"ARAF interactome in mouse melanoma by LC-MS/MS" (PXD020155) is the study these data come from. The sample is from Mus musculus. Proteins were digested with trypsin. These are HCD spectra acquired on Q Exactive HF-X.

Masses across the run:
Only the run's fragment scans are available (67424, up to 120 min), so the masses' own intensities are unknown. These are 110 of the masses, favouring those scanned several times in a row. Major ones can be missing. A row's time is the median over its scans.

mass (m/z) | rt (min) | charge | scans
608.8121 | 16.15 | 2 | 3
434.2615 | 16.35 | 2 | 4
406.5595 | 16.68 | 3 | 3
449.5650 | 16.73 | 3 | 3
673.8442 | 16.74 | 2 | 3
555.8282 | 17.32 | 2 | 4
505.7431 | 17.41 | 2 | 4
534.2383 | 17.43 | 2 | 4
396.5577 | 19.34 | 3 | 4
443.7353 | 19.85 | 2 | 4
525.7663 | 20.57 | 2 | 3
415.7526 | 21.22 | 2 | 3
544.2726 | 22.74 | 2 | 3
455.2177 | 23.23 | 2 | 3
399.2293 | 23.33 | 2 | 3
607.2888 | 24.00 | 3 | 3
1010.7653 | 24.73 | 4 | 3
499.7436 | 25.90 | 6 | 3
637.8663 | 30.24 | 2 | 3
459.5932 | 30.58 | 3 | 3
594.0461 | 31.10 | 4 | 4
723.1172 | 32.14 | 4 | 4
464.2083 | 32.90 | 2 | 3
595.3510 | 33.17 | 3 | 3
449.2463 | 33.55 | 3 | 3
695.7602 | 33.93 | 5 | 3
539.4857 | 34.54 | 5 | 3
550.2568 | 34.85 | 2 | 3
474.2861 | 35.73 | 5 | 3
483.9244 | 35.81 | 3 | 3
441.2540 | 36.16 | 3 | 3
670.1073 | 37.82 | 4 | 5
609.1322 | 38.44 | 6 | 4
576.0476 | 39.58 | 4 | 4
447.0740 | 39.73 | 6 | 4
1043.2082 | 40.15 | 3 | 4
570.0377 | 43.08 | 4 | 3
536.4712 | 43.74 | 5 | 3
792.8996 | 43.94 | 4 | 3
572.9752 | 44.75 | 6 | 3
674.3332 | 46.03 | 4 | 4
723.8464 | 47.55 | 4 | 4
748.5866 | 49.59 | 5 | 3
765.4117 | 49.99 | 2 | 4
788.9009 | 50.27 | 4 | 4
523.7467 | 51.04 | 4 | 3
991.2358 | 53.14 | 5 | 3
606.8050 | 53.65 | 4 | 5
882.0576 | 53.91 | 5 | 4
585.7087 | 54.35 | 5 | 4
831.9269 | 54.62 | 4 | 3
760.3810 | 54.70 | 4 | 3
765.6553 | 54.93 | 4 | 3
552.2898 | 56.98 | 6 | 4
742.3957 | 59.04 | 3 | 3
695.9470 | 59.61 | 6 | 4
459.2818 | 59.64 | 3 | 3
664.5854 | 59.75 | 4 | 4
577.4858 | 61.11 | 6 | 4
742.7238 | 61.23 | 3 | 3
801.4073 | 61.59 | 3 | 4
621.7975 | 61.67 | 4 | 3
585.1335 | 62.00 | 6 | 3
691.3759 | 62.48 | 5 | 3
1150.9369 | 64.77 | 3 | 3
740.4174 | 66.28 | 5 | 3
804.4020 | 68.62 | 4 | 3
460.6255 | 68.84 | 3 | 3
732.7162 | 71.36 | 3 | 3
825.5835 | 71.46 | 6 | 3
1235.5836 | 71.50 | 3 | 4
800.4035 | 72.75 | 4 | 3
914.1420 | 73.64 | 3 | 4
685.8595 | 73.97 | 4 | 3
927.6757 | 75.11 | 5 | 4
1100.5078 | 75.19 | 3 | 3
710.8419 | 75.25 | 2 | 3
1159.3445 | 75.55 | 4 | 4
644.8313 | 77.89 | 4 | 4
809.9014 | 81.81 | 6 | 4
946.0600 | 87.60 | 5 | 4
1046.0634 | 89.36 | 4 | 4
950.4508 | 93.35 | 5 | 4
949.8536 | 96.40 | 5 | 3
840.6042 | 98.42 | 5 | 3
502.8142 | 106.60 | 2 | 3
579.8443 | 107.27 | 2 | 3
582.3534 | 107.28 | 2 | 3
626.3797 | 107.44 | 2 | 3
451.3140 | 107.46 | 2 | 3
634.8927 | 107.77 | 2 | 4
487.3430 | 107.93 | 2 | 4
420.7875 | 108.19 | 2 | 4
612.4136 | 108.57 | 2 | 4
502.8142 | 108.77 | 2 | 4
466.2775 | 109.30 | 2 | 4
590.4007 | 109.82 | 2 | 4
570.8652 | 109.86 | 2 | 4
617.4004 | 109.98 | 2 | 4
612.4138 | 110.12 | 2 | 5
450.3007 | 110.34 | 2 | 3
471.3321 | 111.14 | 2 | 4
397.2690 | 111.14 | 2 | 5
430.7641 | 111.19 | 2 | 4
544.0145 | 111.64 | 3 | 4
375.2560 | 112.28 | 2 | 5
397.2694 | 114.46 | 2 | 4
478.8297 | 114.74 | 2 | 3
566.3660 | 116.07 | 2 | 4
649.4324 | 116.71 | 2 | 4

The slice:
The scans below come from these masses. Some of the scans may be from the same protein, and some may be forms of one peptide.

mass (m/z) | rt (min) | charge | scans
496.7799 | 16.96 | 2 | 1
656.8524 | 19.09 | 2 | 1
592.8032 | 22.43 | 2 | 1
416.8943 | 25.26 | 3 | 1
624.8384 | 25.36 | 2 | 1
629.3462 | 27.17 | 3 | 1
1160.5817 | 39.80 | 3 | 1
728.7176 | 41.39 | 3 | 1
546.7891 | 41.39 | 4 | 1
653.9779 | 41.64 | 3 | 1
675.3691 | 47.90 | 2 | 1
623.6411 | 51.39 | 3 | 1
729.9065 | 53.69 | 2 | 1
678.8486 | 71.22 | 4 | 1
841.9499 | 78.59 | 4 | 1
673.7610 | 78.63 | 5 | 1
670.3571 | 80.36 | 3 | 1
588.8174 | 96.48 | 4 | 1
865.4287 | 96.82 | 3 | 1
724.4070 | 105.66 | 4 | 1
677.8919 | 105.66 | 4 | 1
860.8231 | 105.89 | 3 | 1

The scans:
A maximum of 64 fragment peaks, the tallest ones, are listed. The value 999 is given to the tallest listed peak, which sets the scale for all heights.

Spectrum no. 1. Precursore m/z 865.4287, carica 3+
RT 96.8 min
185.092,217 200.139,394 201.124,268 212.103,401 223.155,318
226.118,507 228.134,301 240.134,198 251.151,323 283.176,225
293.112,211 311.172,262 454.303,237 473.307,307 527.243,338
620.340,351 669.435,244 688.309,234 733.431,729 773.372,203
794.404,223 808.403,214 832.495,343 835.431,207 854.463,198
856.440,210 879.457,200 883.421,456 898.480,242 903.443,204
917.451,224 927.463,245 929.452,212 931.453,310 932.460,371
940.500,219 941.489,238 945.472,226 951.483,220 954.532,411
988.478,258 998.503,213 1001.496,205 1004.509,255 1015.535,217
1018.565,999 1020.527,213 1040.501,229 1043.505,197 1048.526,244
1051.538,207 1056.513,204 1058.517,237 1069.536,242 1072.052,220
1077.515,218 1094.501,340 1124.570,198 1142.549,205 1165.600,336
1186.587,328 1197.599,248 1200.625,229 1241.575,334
ID: TTEQDLKDYFSTFGEVLM[Oxidation]VQVK [90%]
Assigned peaks: b2-H2O at 185.092; y4 at 473.307; y5 at 620.340; b6 at 688.309; y6 at 733.431; y7 at 832.495; a8 at 903.443; b8 at 931.453; y16-NH3²⁺ at 945.472; y9 at 1018.565; b9 at 1094.501; b10 at 1241.575

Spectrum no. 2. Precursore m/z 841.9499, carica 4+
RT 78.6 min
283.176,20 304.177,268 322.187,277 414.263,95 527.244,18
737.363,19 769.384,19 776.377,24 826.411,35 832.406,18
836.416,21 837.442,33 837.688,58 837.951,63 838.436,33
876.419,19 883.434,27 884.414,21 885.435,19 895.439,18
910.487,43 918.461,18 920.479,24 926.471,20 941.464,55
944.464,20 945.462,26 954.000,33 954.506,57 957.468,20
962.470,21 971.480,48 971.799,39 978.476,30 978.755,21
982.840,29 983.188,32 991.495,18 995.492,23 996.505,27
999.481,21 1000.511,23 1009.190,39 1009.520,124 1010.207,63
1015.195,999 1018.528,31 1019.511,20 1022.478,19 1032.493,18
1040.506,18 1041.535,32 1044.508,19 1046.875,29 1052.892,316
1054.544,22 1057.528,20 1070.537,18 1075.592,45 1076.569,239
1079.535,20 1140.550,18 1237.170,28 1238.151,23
ID: HAIPSTERGPGLLESPSIFNFTADRLINGVR [90%]
Assigned peaks: b3-H2O at 304.177; b3 at 322.187; y7²⁺ at 414.263; prec-H2O⁴⁺ at 837.442; prec-NH3⁴⁺ at 837.688; y16²⁺ at 910.487; y17²⁺ at 954.000; y17²⁺ isotope at 954.506; y27³⁺ at 982.840; y18-H2O²⁺ at 1009.520; y28³⁺ at 1015.195; y18²⁺ at 1018.528; y29³⁺ at 1052.892; y30³⁺ at 1076.569; y23²⁺ at 1237.170

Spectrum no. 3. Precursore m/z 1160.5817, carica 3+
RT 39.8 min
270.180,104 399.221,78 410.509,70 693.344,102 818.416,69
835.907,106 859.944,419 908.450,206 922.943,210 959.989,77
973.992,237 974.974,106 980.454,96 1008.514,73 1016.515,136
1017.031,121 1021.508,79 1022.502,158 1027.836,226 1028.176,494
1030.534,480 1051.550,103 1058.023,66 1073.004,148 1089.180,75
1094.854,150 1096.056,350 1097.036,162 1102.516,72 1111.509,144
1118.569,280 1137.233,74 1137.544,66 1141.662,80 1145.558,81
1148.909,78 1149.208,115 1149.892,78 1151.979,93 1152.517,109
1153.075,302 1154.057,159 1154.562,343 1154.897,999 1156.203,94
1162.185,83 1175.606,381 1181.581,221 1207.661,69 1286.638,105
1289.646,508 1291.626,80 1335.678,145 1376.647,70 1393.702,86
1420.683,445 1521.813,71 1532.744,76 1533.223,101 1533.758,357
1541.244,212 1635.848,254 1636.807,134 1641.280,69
ID: VVAEPQAQRVQEGKDSSHLMNGPISQTTSQTR [99%]
Assigned peaks: b3 at 270.180; b4 at 399.221; y6 at 693.344; b15²⁺ at 818.416; y15²⁺ at 835.907; y8 at 908.450; y17²⁺ at 922.943; b18²⁺ at 973.992; y18²⁺ at 980.454; y9 at 1021.508; b19²⁺ at 1030.534; y20²⁺ at 1073.004; b20²⁺ at 1096.056; y10 at 1118.569; y21²⁺ at 1137.544; b21²⁺ at 1153.075; prec-H2O³⁺ at 1154.562; prec-NH3³⁺ at 1154.897; y11 at 1175.606; b22²⁺ at 1181.581; b24²⁺ at 1286.638; y12 at 1289.646; b12 at 1335.678; y13 at 1420.683; y28-NH3²⁺ at 1532.744; y14 at 1533.758; y28²⁺ at 1541.244; b15 at 1635.848; y30²⁺ at 1641.280

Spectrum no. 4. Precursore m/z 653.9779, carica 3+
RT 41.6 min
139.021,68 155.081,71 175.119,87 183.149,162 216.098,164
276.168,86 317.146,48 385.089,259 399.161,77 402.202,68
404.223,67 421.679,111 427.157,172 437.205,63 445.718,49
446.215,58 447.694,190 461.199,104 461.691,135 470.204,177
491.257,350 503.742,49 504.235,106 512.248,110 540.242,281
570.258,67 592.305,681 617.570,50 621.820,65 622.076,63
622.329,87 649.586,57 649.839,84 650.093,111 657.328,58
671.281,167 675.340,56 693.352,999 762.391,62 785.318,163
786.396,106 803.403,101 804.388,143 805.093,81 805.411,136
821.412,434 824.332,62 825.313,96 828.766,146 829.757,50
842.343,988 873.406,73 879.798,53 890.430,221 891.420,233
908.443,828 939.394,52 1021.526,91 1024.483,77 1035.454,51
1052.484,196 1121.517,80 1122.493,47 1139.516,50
Compared with scan 3, this peptide measures about 1519.81 Da lighter. Recurring here: scan 3's y6, y8 and y9. Moved by the same mass, divided by the ion's charge: that scan's b22²⁺ to 421.679 (b8²⁺ here).
ID: DSSHLMNGPISQTTSQTR [99%]
Assigned peaks: internal GP at 155.081; y1 at 175.119; internal SQ at 216.098; y2 at 276.168; internal SQT at 317.146; a4 at 399.161; y7-H2O²⁺ at 402.202; y3 at 404.223; b8²⁺ at 421.679; b4 at 427.157; y8-H2O²⁺ at 445.718; y8-NH3²⁺ at 446.215; b9-H2O²⁺ at 461.199; b9-NH3²⁺ at 461.691; b9²⁺ at 470.204; y4 at 491.257; a5 at 512.248; b5 at 540.242; b11²⁺ at 570.258; y5 at 592.305; b6 at 671.281; y6-H2O at 675.340; y6 at 693.352; b7 at 785.318; y7-H2O at 803.403; y7-NH3 at 804.388; y7 at 821.412; b8-H2O at 824.332; b8-NH3 at 825.313; b8 at 842.343; y8-H2O at 890.430; y8-NH3 at 891.420; y8 at 908.443; b9 at 939.394; y9 at 1021.526; a10 at 1024.483; b10-NH3 at 1035.454; b10 at 1052.484; b11-NH3 at 1122.493; b11 at 1139.516

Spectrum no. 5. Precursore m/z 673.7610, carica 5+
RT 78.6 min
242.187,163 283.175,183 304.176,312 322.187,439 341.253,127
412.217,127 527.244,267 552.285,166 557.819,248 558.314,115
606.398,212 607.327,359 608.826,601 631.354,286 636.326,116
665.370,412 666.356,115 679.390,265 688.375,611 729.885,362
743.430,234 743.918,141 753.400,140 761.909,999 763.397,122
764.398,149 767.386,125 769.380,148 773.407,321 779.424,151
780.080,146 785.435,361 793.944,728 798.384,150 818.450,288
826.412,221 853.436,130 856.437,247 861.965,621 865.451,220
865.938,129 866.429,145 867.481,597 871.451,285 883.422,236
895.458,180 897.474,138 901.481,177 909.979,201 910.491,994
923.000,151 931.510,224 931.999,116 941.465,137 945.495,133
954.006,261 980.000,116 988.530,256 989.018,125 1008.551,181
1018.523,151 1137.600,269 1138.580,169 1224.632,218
Same neutral mass as scan 2, at another charge and at about the same time. The peaks in common include that scan's b3, y16²⁺, y17²⁺ and y18²⁺.
ID: HAIPSTERGPGLLESPSIFNFTADRLINGVR [90%]
Assigned peaks: b3-H2O at 304.176; b3 at 322.187; b11²⁺ at 552.285; y10²⁺ at 557.819; b6 at 607.327; b12²⁺ at 608.826; y11²⁺ at 631.354; b13²⁺ at 665.370; y12²⁺ at 688.375; b14²⁺ at 729.885; y13-NH3²⁺ at 753.400; y13²⁺ at 761.909; b15-H2O²⁺ at 764.398; b15²⁺ at 773.407; y14²⁺ at 818.450; b17-H2O²⁺ at 856.437; y15²⁺ at 861.965; b17²⁺ at 865.451; y16-H2O²⁺ at 901.481; y16²⁺ at 910.491; y17-NH3²⁺ at 945.495; y17²⁺ at 954.006; y18²⁺ at 1018.523

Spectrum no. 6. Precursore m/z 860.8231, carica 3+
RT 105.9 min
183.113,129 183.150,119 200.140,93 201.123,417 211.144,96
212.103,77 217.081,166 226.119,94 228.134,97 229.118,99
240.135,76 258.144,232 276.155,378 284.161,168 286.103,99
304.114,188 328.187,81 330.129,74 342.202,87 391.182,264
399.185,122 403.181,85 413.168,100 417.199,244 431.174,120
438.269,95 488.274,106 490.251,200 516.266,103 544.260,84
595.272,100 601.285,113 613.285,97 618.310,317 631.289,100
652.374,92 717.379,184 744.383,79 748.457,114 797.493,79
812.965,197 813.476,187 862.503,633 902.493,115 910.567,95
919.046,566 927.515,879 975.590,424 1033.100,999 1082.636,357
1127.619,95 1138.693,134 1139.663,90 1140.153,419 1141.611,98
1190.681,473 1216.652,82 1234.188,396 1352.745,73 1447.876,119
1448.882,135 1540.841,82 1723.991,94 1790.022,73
ID: LSTDVDLIVEVLRSLPLVQVDEK [99%]
Assigned peaks: b2-H2O at 183.113; internal LP-CO at 183.150; internal VQ-CO at 200.140; b2 at 201.123; internal LP at 211.144; internal TD at 217.081; internal VQ at 228.134; internal DL at 229.118; y2-H2O at 258.144; y2 at 276.155; b3-H2O at 284.161; internal STD-H2O at 286.103; internal STD at 304.114; internal VDL at 328.187; internal DVD at 330.129; internal DLI at 342.202; y3 at 391.182; b4-H2O at 399.185; internal STDV at 403.181; b4 at 417.199; internal TDVD at 431.174; internal PLVQ at 438.269; a5 at 488.274; y4 at 490.251; b5 at 516.266; y5-NH3 at 601.285; b6-H2O at 613.285; y5 at 618.310; b6 at 631.289; y6 at 717.379; b7 at 744.383; y14²⁺ at 812.965; y15²⁺ at 862.503; y16²⁺ at 919.046; y8 at 927.515; y17²⁺ at 975.590; y18²⁺ at 1033.100; y19²⁺ at 1082.636; y10 at 1127.619; y20²⁺ at 1140.153; y21²⁺ at 1190.681; y22²⁺ at 1234.188; y15 at 1723.991

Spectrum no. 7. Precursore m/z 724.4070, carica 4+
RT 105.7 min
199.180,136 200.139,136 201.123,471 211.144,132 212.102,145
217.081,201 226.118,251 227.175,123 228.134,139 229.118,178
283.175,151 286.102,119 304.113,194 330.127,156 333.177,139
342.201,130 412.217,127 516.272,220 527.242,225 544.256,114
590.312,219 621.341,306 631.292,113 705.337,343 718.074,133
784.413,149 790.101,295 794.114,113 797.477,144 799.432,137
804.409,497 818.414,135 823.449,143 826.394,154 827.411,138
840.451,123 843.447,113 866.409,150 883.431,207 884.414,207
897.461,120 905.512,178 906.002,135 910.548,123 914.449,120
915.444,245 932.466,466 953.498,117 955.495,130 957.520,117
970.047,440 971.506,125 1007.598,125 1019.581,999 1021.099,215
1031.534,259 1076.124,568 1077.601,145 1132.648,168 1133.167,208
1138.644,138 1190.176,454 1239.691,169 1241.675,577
Compared with scan 6, the neutral mass is about 314.15 Da heavier. Shared peaks include scan 6's b2, b5 and b6. Moved by the same mass: scan 6's y2 to 590.312 (y5 here), y3 to 705.337 (y6 here), y4 to 804.409 (y7 here), y5 to 932.466 (y8 here), y6 to 1031.534 (y9 here).
ID: LSTDVDLIVEVLRSLPLVQVDEKGEK [99%]
Assigned peaks: internal LI-CO at 199.180; internal VQ-CO at 200.139; b2 at 201.123; internal LP at 211.144; internal TD at 217.081; internal LI at 227.175; internal VQ at 228.134; internal DL at 229.118; internal STD-H2O at 286.102; internal STD at 304.113; internal DVD at 330.127; y3 at 333.177; internal DLI at 342.201; b5 at 516.272; y5 at 590.312; y11²⁺ at 621.341; b6 at 631.292; y6 at 705.337; y7 at 804.409; y16²⁺ at 905.512; y8-H2O at 914.449; y8-NH3 at 915.444; y8 at 932.466; y17²⁺ at 970.047; y18²⁺ at 1019.581; y9 at 1031.534; y19²⁺ at 1076.124; y20²⁺ at 1132.648; y21²⁺ at 1190.176; y11 at 1241.675

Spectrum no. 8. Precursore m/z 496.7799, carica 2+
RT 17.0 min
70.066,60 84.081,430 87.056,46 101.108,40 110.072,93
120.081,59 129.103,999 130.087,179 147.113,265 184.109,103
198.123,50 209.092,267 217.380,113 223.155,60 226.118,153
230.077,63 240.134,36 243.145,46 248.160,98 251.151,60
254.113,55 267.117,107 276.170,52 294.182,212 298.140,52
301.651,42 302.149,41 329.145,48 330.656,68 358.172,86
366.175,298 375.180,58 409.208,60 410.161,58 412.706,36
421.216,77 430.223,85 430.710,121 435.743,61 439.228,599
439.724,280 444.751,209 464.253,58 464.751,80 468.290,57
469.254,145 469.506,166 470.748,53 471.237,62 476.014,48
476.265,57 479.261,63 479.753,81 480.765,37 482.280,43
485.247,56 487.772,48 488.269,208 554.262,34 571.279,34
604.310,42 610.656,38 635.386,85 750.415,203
ID: NKDNVKFK [99%]
Assigned peaks: immonium K-NH3 at 84.081; a1 at 87.056; immonium K at 101.108; immonium F at 120.081; y1-H2O at 129.103; y1-NH3 at 130.087; y1 at 147.113; b2-NH3 at 226.118; b2 at 243.145; y2-H2O at 276.170; y2 at 294.182; internal DNV at 329.145; b3 at 358.172; prec-H2O²⁺ at 487.772; prec-NH3²⁺ at 488.269; b5-NH3 at 554.262; b5 at 571.279; y5 at 635.386; y6 at 750.415

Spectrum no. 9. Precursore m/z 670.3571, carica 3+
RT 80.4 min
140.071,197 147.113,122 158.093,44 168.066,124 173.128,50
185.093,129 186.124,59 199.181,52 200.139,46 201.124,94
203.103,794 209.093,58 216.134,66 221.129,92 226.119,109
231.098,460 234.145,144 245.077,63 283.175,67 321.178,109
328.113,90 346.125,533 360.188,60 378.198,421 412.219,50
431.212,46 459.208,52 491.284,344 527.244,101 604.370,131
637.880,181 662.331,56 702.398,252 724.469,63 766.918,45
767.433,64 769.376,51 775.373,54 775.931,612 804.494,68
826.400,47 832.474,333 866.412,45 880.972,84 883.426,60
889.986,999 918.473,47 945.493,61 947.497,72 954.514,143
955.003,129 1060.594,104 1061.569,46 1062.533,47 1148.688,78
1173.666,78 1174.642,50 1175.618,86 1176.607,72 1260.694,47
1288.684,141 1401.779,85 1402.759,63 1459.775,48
ID: TEDLFENRLSSLIIGSSK [99%]
Assigned peaks: y1 at 147.113; internal LS-CO at 173.128; internal LS at 201.124; a2 at 203.103; y2-H2O at 216.134; b2 at 231.098; y2 at 234.145; internal ED at 245.077; y3 at 321.178; b3-H2O at 328.113; b3 at 346.125; y4-H2O at 360.188; y4 at 378.198; a4 at 431.212; b4 at 459.208; y5 at 491.284; y6 at 604.370; y12²⁺ at 637.880; y13²⁺ at 702.398; y14²⁺ at 775.931; y15²⁺ at 832.474; y16²⁺ at 889.986; y17²⁺ at 954.514

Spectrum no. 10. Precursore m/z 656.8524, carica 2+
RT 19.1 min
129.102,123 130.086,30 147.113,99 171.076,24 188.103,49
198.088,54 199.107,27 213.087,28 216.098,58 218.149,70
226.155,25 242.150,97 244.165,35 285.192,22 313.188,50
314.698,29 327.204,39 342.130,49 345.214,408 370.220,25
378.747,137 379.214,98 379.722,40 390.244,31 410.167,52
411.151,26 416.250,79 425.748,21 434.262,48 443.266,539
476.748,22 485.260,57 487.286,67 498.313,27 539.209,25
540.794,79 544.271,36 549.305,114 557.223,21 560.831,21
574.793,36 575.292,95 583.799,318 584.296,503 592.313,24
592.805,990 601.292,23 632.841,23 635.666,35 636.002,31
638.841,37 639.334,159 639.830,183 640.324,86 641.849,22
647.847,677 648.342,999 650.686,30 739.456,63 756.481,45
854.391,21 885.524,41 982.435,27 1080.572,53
ID: QSPDEPLRSRK [99%]
Assigned peaks: y1-H2O at 129.102; y1-NH3 at 130.086; y1 at 147.113; a2 at 188.103; b2-H2O at 198.088; internal PD at 213.087; b2 at 216.098; internal PDE at 342.130; y6²⁺ at 378.747; y3 at 390.244; b4-H2O at 410.167; b4-NH3 at 411.151; y7-H2O²⁺ at 434.262; y7²⁺ at 443.266; b5-H2O at 539.209; y9-NH3²⁺ at 540.794; y9²⁺ at 549.305; b5 at 557.223; b10-H2O²⁺ at 574.793; b10-NH3²⁺ at 575.292; b10²⁺ at 583.799; prec-H2O²⁺ at 647.847; prec-NH3²⁺ at 648.342; y6-NH3 at 739.456; y6 at 756.481; y7 at 885.524; y9-NH3 at 1080.572

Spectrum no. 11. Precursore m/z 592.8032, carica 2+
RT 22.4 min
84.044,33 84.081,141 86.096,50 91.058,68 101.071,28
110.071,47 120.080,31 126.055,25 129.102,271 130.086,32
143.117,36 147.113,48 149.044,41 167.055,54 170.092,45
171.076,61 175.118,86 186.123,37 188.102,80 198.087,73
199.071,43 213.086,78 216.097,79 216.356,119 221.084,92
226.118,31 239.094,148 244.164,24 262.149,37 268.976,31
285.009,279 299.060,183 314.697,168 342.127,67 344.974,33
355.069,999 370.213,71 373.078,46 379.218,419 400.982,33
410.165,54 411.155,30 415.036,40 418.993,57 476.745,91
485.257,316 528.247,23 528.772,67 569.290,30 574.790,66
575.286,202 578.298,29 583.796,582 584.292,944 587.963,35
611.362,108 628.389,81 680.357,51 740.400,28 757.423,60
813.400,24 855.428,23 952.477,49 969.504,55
Relative to scan 10, the neutral mass is about 128.10 Da lighter. Shared peaks include that scan's b2. Moved by the same mass, divided by the ion's charge: scan 10's y3 to 262.149 (y2 here), y6 to 628.389 (y5 here), y6²⁺ to 314.697 (y5²⁺ here), y7 to 757.423 (y6 here), y7²⁺ to 379.218 (y6²⁺ here).
ID: QSPDEPLRSR [99%]
Assigned peaks: immonium E-H2O at 84.044; immonium L/I at 86.096; a1 at 101.071; y1 at 175.118; a2 at 188.102; b2-H2O at 198.087; b2-NH3 at 199.071; internal PD at 213.086; b2 at 216.097; y2 at 262.149; y5²⁺ at 314.697; internal PDE at 342.127; y6-H2O²⁺ at 370.213; y6²⁺ at 379.218; b4-H2O at 410.165; b4-NH3 at 411.155; y8-NH3²⁺ at 476.745; y8²⁺ at 485.257; y9²⁺ at 528.772; prec-H2O²⁺ at 583.796; prec-NH3²⁺ at 584.292; y5-NH3 at 611.362; y5 at 628.389; y6-NH3 at 740.400; y6 at 757.423; y7-NH3 at 855.428; y8-NH3 at 952.477; y8 at 969.504

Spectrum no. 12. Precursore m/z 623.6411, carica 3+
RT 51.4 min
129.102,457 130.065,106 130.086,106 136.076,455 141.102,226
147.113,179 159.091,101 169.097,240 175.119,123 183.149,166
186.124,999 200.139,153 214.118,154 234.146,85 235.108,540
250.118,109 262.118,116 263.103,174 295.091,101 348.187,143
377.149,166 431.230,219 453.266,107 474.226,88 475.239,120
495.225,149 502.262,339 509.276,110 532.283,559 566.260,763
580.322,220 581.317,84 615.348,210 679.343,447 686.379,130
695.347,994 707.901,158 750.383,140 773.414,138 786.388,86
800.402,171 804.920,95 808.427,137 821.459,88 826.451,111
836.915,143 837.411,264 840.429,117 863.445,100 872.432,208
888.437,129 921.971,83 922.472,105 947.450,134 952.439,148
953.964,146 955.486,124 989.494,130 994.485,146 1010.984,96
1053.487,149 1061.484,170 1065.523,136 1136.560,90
ID: NGFRPLDM[Oxidation]NLYTQQR [99%]
Assigned peaks: immonium Y at 136.076; y1 at 175.119; y3 at 431.230; b8²⁺ at 474.226; b4 at 475.239; y4 at 532.283; y5 at 695.347; b7 at 800.402; y6 at 808.427; y13-H2O²⁺ at 840.429; y7 at 922.472; b8 at 947.450; b9 at 1061.484

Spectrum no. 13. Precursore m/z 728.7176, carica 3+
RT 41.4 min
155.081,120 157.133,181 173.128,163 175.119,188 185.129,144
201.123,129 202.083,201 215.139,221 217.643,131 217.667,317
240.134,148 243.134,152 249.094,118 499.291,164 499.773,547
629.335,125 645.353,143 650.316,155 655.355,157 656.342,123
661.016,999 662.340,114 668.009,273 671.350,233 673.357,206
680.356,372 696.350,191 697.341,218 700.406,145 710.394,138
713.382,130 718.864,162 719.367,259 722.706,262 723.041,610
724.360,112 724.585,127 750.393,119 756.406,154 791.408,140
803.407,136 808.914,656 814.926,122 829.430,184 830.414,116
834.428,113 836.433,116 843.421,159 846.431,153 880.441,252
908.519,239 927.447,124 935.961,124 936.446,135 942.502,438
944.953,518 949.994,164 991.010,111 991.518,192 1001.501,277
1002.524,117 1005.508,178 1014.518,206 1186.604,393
ID: REIGTGRVEPSSLESSPGLGR [90%]
Assigned peaks: y1 at 175.119; y5 at 499.291; b9²⁺ at 499.773; y7-H2O at 655.355; y7-NH3 at 656.342; y7 at 673.357; prec-H2O³⁺ at 722.706; prec-NH3³⁺ at 723.041; b14²⁺ at 756.406; b15-NH3²⁺ at 791.408; b16-H2O²⁺ at 834.428; b16²⁺ at 843.421; y19²⁺ at 949.994; y10 at 1002.524; b20²⁺ at 1005.508; y20²⁺ at 1014.518; y12 at 1186.604

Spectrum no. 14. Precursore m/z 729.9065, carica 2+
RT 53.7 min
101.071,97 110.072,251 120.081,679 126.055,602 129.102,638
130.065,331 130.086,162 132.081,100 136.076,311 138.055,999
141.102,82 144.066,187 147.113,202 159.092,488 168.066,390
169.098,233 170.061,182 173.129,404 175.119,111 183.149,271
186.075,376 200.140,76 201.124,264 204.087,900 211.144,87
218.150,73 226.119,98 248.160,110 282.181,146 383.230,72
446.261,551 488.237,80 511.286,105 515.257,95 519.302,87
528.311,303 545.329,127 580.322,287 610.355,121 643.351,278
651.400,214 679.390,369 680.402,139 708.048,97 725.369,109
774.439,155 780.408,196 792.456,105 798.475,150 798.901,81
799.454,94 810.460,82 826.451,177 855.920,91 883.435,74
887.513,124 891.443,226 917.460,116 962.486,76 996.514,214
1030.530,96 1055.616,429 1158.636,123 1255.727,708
ID: SLPALTQVPTTK and O-linked sugar of composition HexNAc1 (+203.079 Da), position not fixed by the fragments [90%]
Assigned peaks: immonium Q at 101.071; y1-H2O at 129.102; y1-NH3 at 130.086; HexNAc fragment oxonium at 138.055; internal PA-CO at 141.102; HexNAc fragment oxonium at 144.066; y1 at 147.113; HexNAc-2H2O oxonium at 168.066; internal PA at 169.098; a2 at 173.129; internal LP-CO at 183.149; HexNAc-H2O oxonium at 186.075; b2 at 201.124; HexNAc oxonium at 204.087; internal LP at 211.144; y2 at 248.160; internal LPA at 282.181; internal PALT at 383.230; y4 at 446.261; internal PALTQ at 511.286; y10-H2O²⁺ at 519.302; y10²⁺ at 528.311; y5 at 545.329; internal PALTQV at 610.355; y7 at 774.439; b8-H2O at 792.456; b8 at 810.460; y8 at 887.513; y10 at 1055.616; Y0 at 1255.727

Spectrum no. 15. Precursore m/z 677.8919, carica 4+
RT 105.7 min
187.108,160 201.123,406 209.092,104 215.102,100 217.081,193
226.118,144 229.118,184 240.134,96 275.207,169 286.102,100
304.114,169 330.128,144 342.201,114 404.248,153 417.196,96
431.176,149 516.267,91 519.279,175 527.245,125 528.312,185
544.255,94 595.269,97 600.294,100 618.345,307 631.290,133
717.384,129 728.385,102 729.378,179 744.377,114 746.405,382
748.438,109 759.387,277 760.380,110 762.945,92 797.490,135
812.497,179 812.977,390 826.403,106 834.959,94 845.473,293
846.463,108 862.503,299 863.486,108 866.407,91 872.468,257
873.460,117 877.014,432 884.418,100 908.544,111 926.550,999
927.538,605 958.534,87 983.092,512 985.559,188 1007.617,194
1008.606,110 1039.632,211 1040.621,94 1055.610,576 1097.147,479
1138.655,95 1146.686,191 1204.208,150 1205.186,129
ID: no peptide assigned

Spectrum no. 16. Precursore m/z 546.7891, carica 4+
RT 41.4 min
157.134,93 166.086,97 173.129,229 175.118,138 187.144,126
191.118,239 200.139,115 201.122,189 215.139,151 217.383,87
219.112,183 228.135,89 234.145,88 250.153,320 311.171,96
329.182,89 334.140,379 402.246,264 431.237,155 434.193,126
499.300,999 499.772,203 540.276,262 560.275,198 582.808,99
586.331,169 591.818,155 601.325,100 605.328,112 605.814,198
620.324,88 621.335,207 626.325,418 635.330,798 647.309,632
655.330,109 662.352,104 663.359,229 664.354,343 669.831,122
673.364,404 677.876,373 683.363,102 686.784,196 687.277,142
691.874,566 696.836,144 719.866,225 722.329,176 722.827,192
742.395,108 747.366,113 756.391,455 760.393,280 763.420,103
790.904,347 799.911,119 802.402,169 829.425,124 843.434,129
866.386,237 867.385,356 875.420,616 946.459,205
The same neutral mass as scan 13, at another charge and at about the same time. Recurring here: that scan's b9²⁺, b14²⁺, b16²⁺, y1, y5 and y7.
ID: REIGTGRVEPSSLESSPGLGR [90%]
Assigned peaks: internal SL-CO at 173.129; y1 at 175.118; b3-H2O²⁺ at 191.118; internal SL at 201.122; internal GLG at 228.135; y5²⁺ at 250.153; internal IGTG at 329.182; y4 at 402.246; y5 at 499.300; b9²⁺ at 499.772; b5-NH3 at 540.276; b11-H2O²⁺ at 582.808; y6 at 586.331; b11²⁺ at 591.818; b12-H2O²⁺ at 626.325; b12²⁺ at 635.330; y7 at 673.364; b13-NH3²⁺ at 683.363; b13²⁺ at 691.874; b14²⁺ at 756.391; b15-H2O²⁺ at 790.904; b15²⁺ at 799.911; y8 at 802.402; b16²⁺ at 843.434
Probably co-isolated: FADLSEAANR [z=2] - b2 at 219.112; b3 at 334.140; y4 at 431.237; y6 at 647.309; y7 at 760.393; y8 at 875.420; y9 at 946.459

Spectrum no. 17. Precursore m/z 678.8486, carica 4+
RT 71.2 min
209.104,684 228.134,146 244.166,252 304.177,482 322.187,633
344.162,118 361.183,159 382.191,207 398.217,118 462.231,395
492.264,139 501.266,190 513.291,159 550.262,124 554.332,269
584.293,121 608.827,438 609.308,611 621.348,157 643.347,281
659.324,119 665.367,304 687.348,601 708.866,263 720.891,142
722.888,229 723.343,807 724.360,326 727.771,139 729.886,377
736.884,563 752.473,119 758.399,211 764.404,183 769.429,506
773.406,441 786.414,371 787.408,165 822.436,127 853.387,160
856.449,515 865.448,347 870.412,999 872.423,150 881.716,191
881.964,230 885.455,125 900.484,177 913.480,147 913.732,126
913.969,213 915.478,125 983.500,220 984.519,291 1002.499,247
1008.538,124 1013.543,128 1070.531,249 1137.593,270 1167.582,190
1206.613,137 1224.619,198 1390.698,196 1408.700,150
Against scan 5, this peptide measures about 652.40 Da lighter. Shared peaks include that scan's b3, b12²⁺, b13²⁺, b14²⁺, b15²⁺ and b17²⁺. Shifted by that mass, divided by the ion's charge: scan 5's y16²⁺ to 584.293 (y10²⁺ here).
ID: HAIPSTERGPGLLESPSIFNFTADR [99%]
Assigned peaks: b2 at 209.104; b3-H2O at 304.177; b3 at 322.187; y3 at 361.183; y4 at 462.231; y10²⁺ at 584.293; b12²⁺ at 608.827; b13²⁺ at 665.367; b14-H2O²⁺ at 720.891; y6 at 723.343; b14²⁺ at 729.886; b15-H2O²⁺ at 764.404; b15²⁺ at 773.406; y7-NH3 at 853.387; b17-H2O²⁺ at 856.449; b17²⁺ at 865.448; y7 at 870.412; b18-NH3²⁺ at 913.480; y8 at 983.500; y9 at 1070.531; y10 at 1167.582

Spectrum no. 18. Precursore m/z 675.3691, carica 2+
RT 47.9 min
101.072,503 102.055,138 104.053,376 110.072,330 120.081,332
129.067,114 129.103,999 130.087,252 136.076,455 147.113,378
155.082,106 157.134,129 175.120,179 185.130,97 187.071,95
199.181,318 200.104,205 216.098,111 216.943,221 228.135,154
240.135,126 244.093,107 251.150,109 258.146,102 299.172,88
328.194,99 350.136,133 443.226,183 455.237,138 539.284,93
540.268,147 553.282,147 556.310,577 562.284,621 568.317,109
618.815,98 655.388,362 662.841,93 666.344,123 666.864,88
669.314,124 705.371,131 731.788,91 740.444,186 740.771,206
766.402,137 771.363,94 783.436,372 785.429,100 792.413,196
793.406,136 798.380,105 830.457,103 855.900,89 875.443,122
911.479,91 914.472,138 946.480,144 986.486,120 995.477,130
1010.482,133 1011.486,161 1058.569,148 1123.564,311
ID: KYEVADVGIEVK [90%]
Assigned peaks: immonium E at 102.055; y1-H2O at 129.103; y1-NH3 at 130.087; immonium Y at 136.076; y1 at 147.113; prec-NH3²⁺ at 666.864; y8 at 830.457; y10 at 1058.569
Probably co-isolated: KENALVQMADGSQAQLAM[Oxidation]SHLNGHK [z=4] - b2 at 258.146; b4 at 443.226; y4 at 455.237; b5 at 556.310; y5 at 568.317; b7 at 783.436; y7 at 792.413; b8 at 914.472; y9 at 1010.482; y10 at 1123.564

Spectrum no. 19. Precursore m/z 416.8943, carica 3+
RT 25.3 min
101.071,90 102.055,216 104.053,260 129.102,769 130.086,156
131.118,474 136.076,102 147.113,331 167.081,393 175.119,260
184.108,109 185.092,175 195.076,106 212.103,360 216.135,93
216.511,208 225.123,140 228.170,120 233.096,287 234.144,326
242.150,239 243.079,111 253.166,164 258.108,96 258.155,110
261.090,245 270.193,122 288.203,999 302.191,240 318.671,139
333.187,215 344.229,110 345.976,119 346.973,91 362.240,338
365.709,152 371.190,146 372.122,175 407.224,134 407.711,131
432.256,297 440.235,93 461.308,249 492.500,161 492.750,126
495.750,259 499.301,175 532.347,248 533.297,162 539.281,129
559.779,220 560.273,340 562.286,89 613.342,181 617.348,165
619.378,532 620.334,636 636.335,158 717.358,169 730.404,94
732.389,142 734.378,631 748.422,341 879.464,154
ID: TRIQNPSAYAK [90%]
Assigned peaks: immonium Q at 101.071; y1-H2O at 129.102; y1-NH3 at 130.086; immonium Y at 136.076; y1 at 147.113; b2 at 258.155; y6²⁺ at 318.671; b4 at 499.301; y5 at 539.281; b5 at 613.342; y6 at 636.335

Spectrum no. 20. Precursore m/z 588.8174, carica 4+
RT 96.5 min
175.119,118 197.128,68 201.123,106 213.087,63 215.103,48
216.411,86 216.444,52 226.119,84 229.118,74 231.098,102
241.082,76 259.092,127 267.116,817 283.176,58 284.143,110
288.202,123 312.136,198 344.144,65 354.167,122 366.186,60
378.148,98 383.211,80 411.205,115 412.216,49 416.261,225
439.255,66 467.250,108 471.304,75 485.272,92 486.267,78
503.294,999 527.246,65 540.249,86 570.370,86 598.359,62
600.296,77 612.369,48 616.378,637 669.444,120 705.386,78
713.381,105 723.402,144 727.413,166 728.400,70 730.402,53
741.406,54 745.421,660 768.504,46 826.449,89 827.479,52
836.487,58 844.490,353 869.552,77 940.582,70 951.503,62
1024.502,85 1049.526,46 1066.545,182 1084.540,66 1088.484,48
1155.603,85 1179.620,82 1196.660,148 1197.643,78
ID: unknown
A peptide near this m/z would explain some peaks: VDGDALMKDVEEIATVVVAKPR [z=4] - y1 at 175.119; b2 at 215.103; y4 at 471.304; y5 at 570.370; y6 at 669.444; y7 at 768.504; y8 at 869.552

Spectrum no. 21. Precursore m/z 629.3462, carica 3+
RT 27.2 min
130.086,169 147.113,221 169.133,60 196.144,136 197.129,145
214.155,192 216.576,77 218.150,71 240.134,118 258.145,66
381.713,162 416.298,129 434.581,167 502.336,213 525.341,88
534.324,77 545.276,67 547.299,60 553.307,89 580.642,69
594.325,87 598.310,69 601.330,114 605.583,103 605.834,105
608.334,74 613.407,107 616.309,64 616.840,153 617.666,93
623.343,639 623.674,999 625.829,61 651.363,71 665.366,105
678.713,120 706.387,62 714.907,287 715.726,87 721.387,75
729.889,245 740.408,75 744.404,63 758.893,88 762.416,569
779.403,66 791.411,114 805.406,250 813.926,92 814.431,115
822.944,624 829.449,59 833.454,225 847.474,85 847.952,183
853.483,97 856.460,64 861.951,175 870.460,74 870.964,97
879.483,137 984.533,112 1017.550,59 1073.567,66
ID: QLSEPVERHREPPALK [99%]
Assigned peaks: y1-NH3 at 130.086; y1 at 147.113; internal PV-CO at 169.133; internal PV at 197.129; a2 at 214.155; y5 at 525.341; y10-NH3²⁺ at 608.334; b10²⁺ at 616.840; prec-H2O³⁺ at 623.343; prec-NH3³⁺ at 623.674; y12-NH3²⁺ at 706.387; y12²⁺ at 714.907; b12²⁺ at 729.889; b14-NH3²⁺ at 805.406; b14²⁺ at 813.926; y14-NH3²⁺ at 814.431; y14²⁺ at 822.944; b15-NH3²⁺ at 861.951; b15²⁺ at 870.460; y15-NH3²⁺ at 870.964; y15²⁺ at 879.483

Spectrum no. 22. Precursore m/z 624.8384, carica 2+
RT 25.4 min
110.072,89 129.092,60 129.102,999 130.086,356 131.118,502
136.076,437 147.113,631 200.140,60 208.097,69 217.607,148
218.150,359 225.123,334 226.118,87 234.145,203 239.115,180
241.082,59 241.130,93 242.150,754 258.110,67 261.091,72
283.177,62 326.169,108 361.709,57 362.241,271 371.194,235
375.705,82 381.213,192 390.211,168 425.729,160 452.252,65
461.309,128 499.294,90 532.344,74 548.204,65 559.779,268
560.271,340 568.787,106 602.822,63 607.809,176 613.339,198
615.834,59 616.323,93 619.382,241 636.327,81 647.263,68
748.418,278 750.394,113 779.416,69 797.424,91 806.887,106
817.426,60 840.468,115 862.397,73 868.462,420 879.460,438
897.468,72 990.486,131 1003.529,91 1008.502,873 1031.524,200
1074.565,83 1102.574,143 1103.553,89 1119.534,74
The same neutral mass as scan 19, at another charge and at about the same time. Recurring here: scan 19's b4, b5, y1 and y6.
ID: TRIQNPSAYAK [99%]
Assigned peaks: y1-H2O at 129.102; y1-NH3 at 130.086; immonium Y at 136.076; y1 at 147.113; y2-H2O at 200.140; y2 at 218.150; b2-NH3 at 241.130; y3 at 381.213; b7-H2O²⁺ at 390.211; b8-H2O²⁺ at 425.729; y4 at 452.252; b4 at 499.294; b5 at 613.339; prec-H2O²⁺ at 615.834; prec-NH3²⁺ at 616.323; y6 at 636.327; b7-H2O at 779.416; b7 at 797.424; a8 at 840.468; b8 at 868.462; a9 at 1003.529; b9 at 1031.524; a10 at 1074.565; b10 at 1102.574

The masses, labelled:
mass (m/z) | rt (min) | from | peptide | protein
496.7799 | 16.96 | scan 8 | NKDNVKFK | Rpl38
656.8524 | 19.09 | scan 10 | QSPDEPLRSRK | Tardbp
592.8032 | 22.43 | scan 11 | QSPDEPLRSR | Tardbp
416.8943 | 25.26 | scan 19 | TRIQNPSAYAK | Larp4b
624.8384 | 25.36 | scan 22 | TRIQNPSAYAK | Larp4b
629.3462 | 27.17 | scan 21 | QLSEPVERHREPPALK | Larp4b
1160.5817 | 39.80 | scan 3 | VVAEPQAQRVQEGKDSSHLMNGPISQTTSQTR | Larp4b
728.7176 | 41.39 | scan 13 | REIGTGRVEPSSLESSPGLGR | Larp4b
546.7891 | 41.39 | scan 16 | REIGTGRVEPSSLESSPGLGR | Larp4b
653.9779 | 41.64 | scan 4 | DSSHLMNGPISQTTSQTR | Larp4b
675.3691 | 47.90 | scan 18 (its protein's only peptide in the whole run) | KYEVADVGIEVK | Znf800 (rests on one peptide)
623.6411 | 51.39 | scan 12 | NGFRPLDM[Oxidation]NLYTQQR | Larp4b
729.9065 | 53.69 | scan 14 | SLPALTQVPTTK and O-linked sugar of composition HexNAc1 (+203.079 Da), position not fixed by the fragments | Larp4b
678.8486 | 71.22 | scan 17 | HAIPSTERGPGLLESPSIFNFTADR | Larp4b
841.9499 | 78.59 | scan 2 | HAIPSTERGPGLLESPSIFNFTADRLINGVR | Larp4b
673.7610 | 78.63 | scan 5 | HAIPSTERGPGLLESPSIFNFTADRLINGVR | Larp4b
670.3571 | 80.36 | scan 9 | TEDLFENRLSSLIIGSSK | Larp4b
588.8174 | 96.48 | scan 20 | unlabelled | -
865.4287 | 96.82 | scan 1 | TTEQDLKDYFSTFGEVLM[Oxidation]VQVK | Tardbp
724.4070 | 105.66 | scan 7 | LSTDVDLIVEVLRSLPLVQVDEKGEK | Larp4b
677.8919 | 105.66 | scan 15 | unlabelled | -
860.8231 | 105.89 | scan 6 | LSTDVDLIVEVLRSLPLVQVDEK | Larp4b

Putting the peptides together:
- Scans 1, 10 and 11: 3 peptides of TAR DNA-binding protein 43 (Tardbp, Q921F2). These scans cover residues 115-136 and 182-192 of its 414 residues.
- Scans 2, 3, 4, 5, 6, 7, 9, 12, 13, 14, 16, 17, 19, 21 and 22: 12 peptides of La-related protein 4B (Larp4b, Q6A0A2). These scans cover residues 9-52, 205-230, 324-338, 422-452, 464-495, 548-565 and 688-703 of its 741 residues.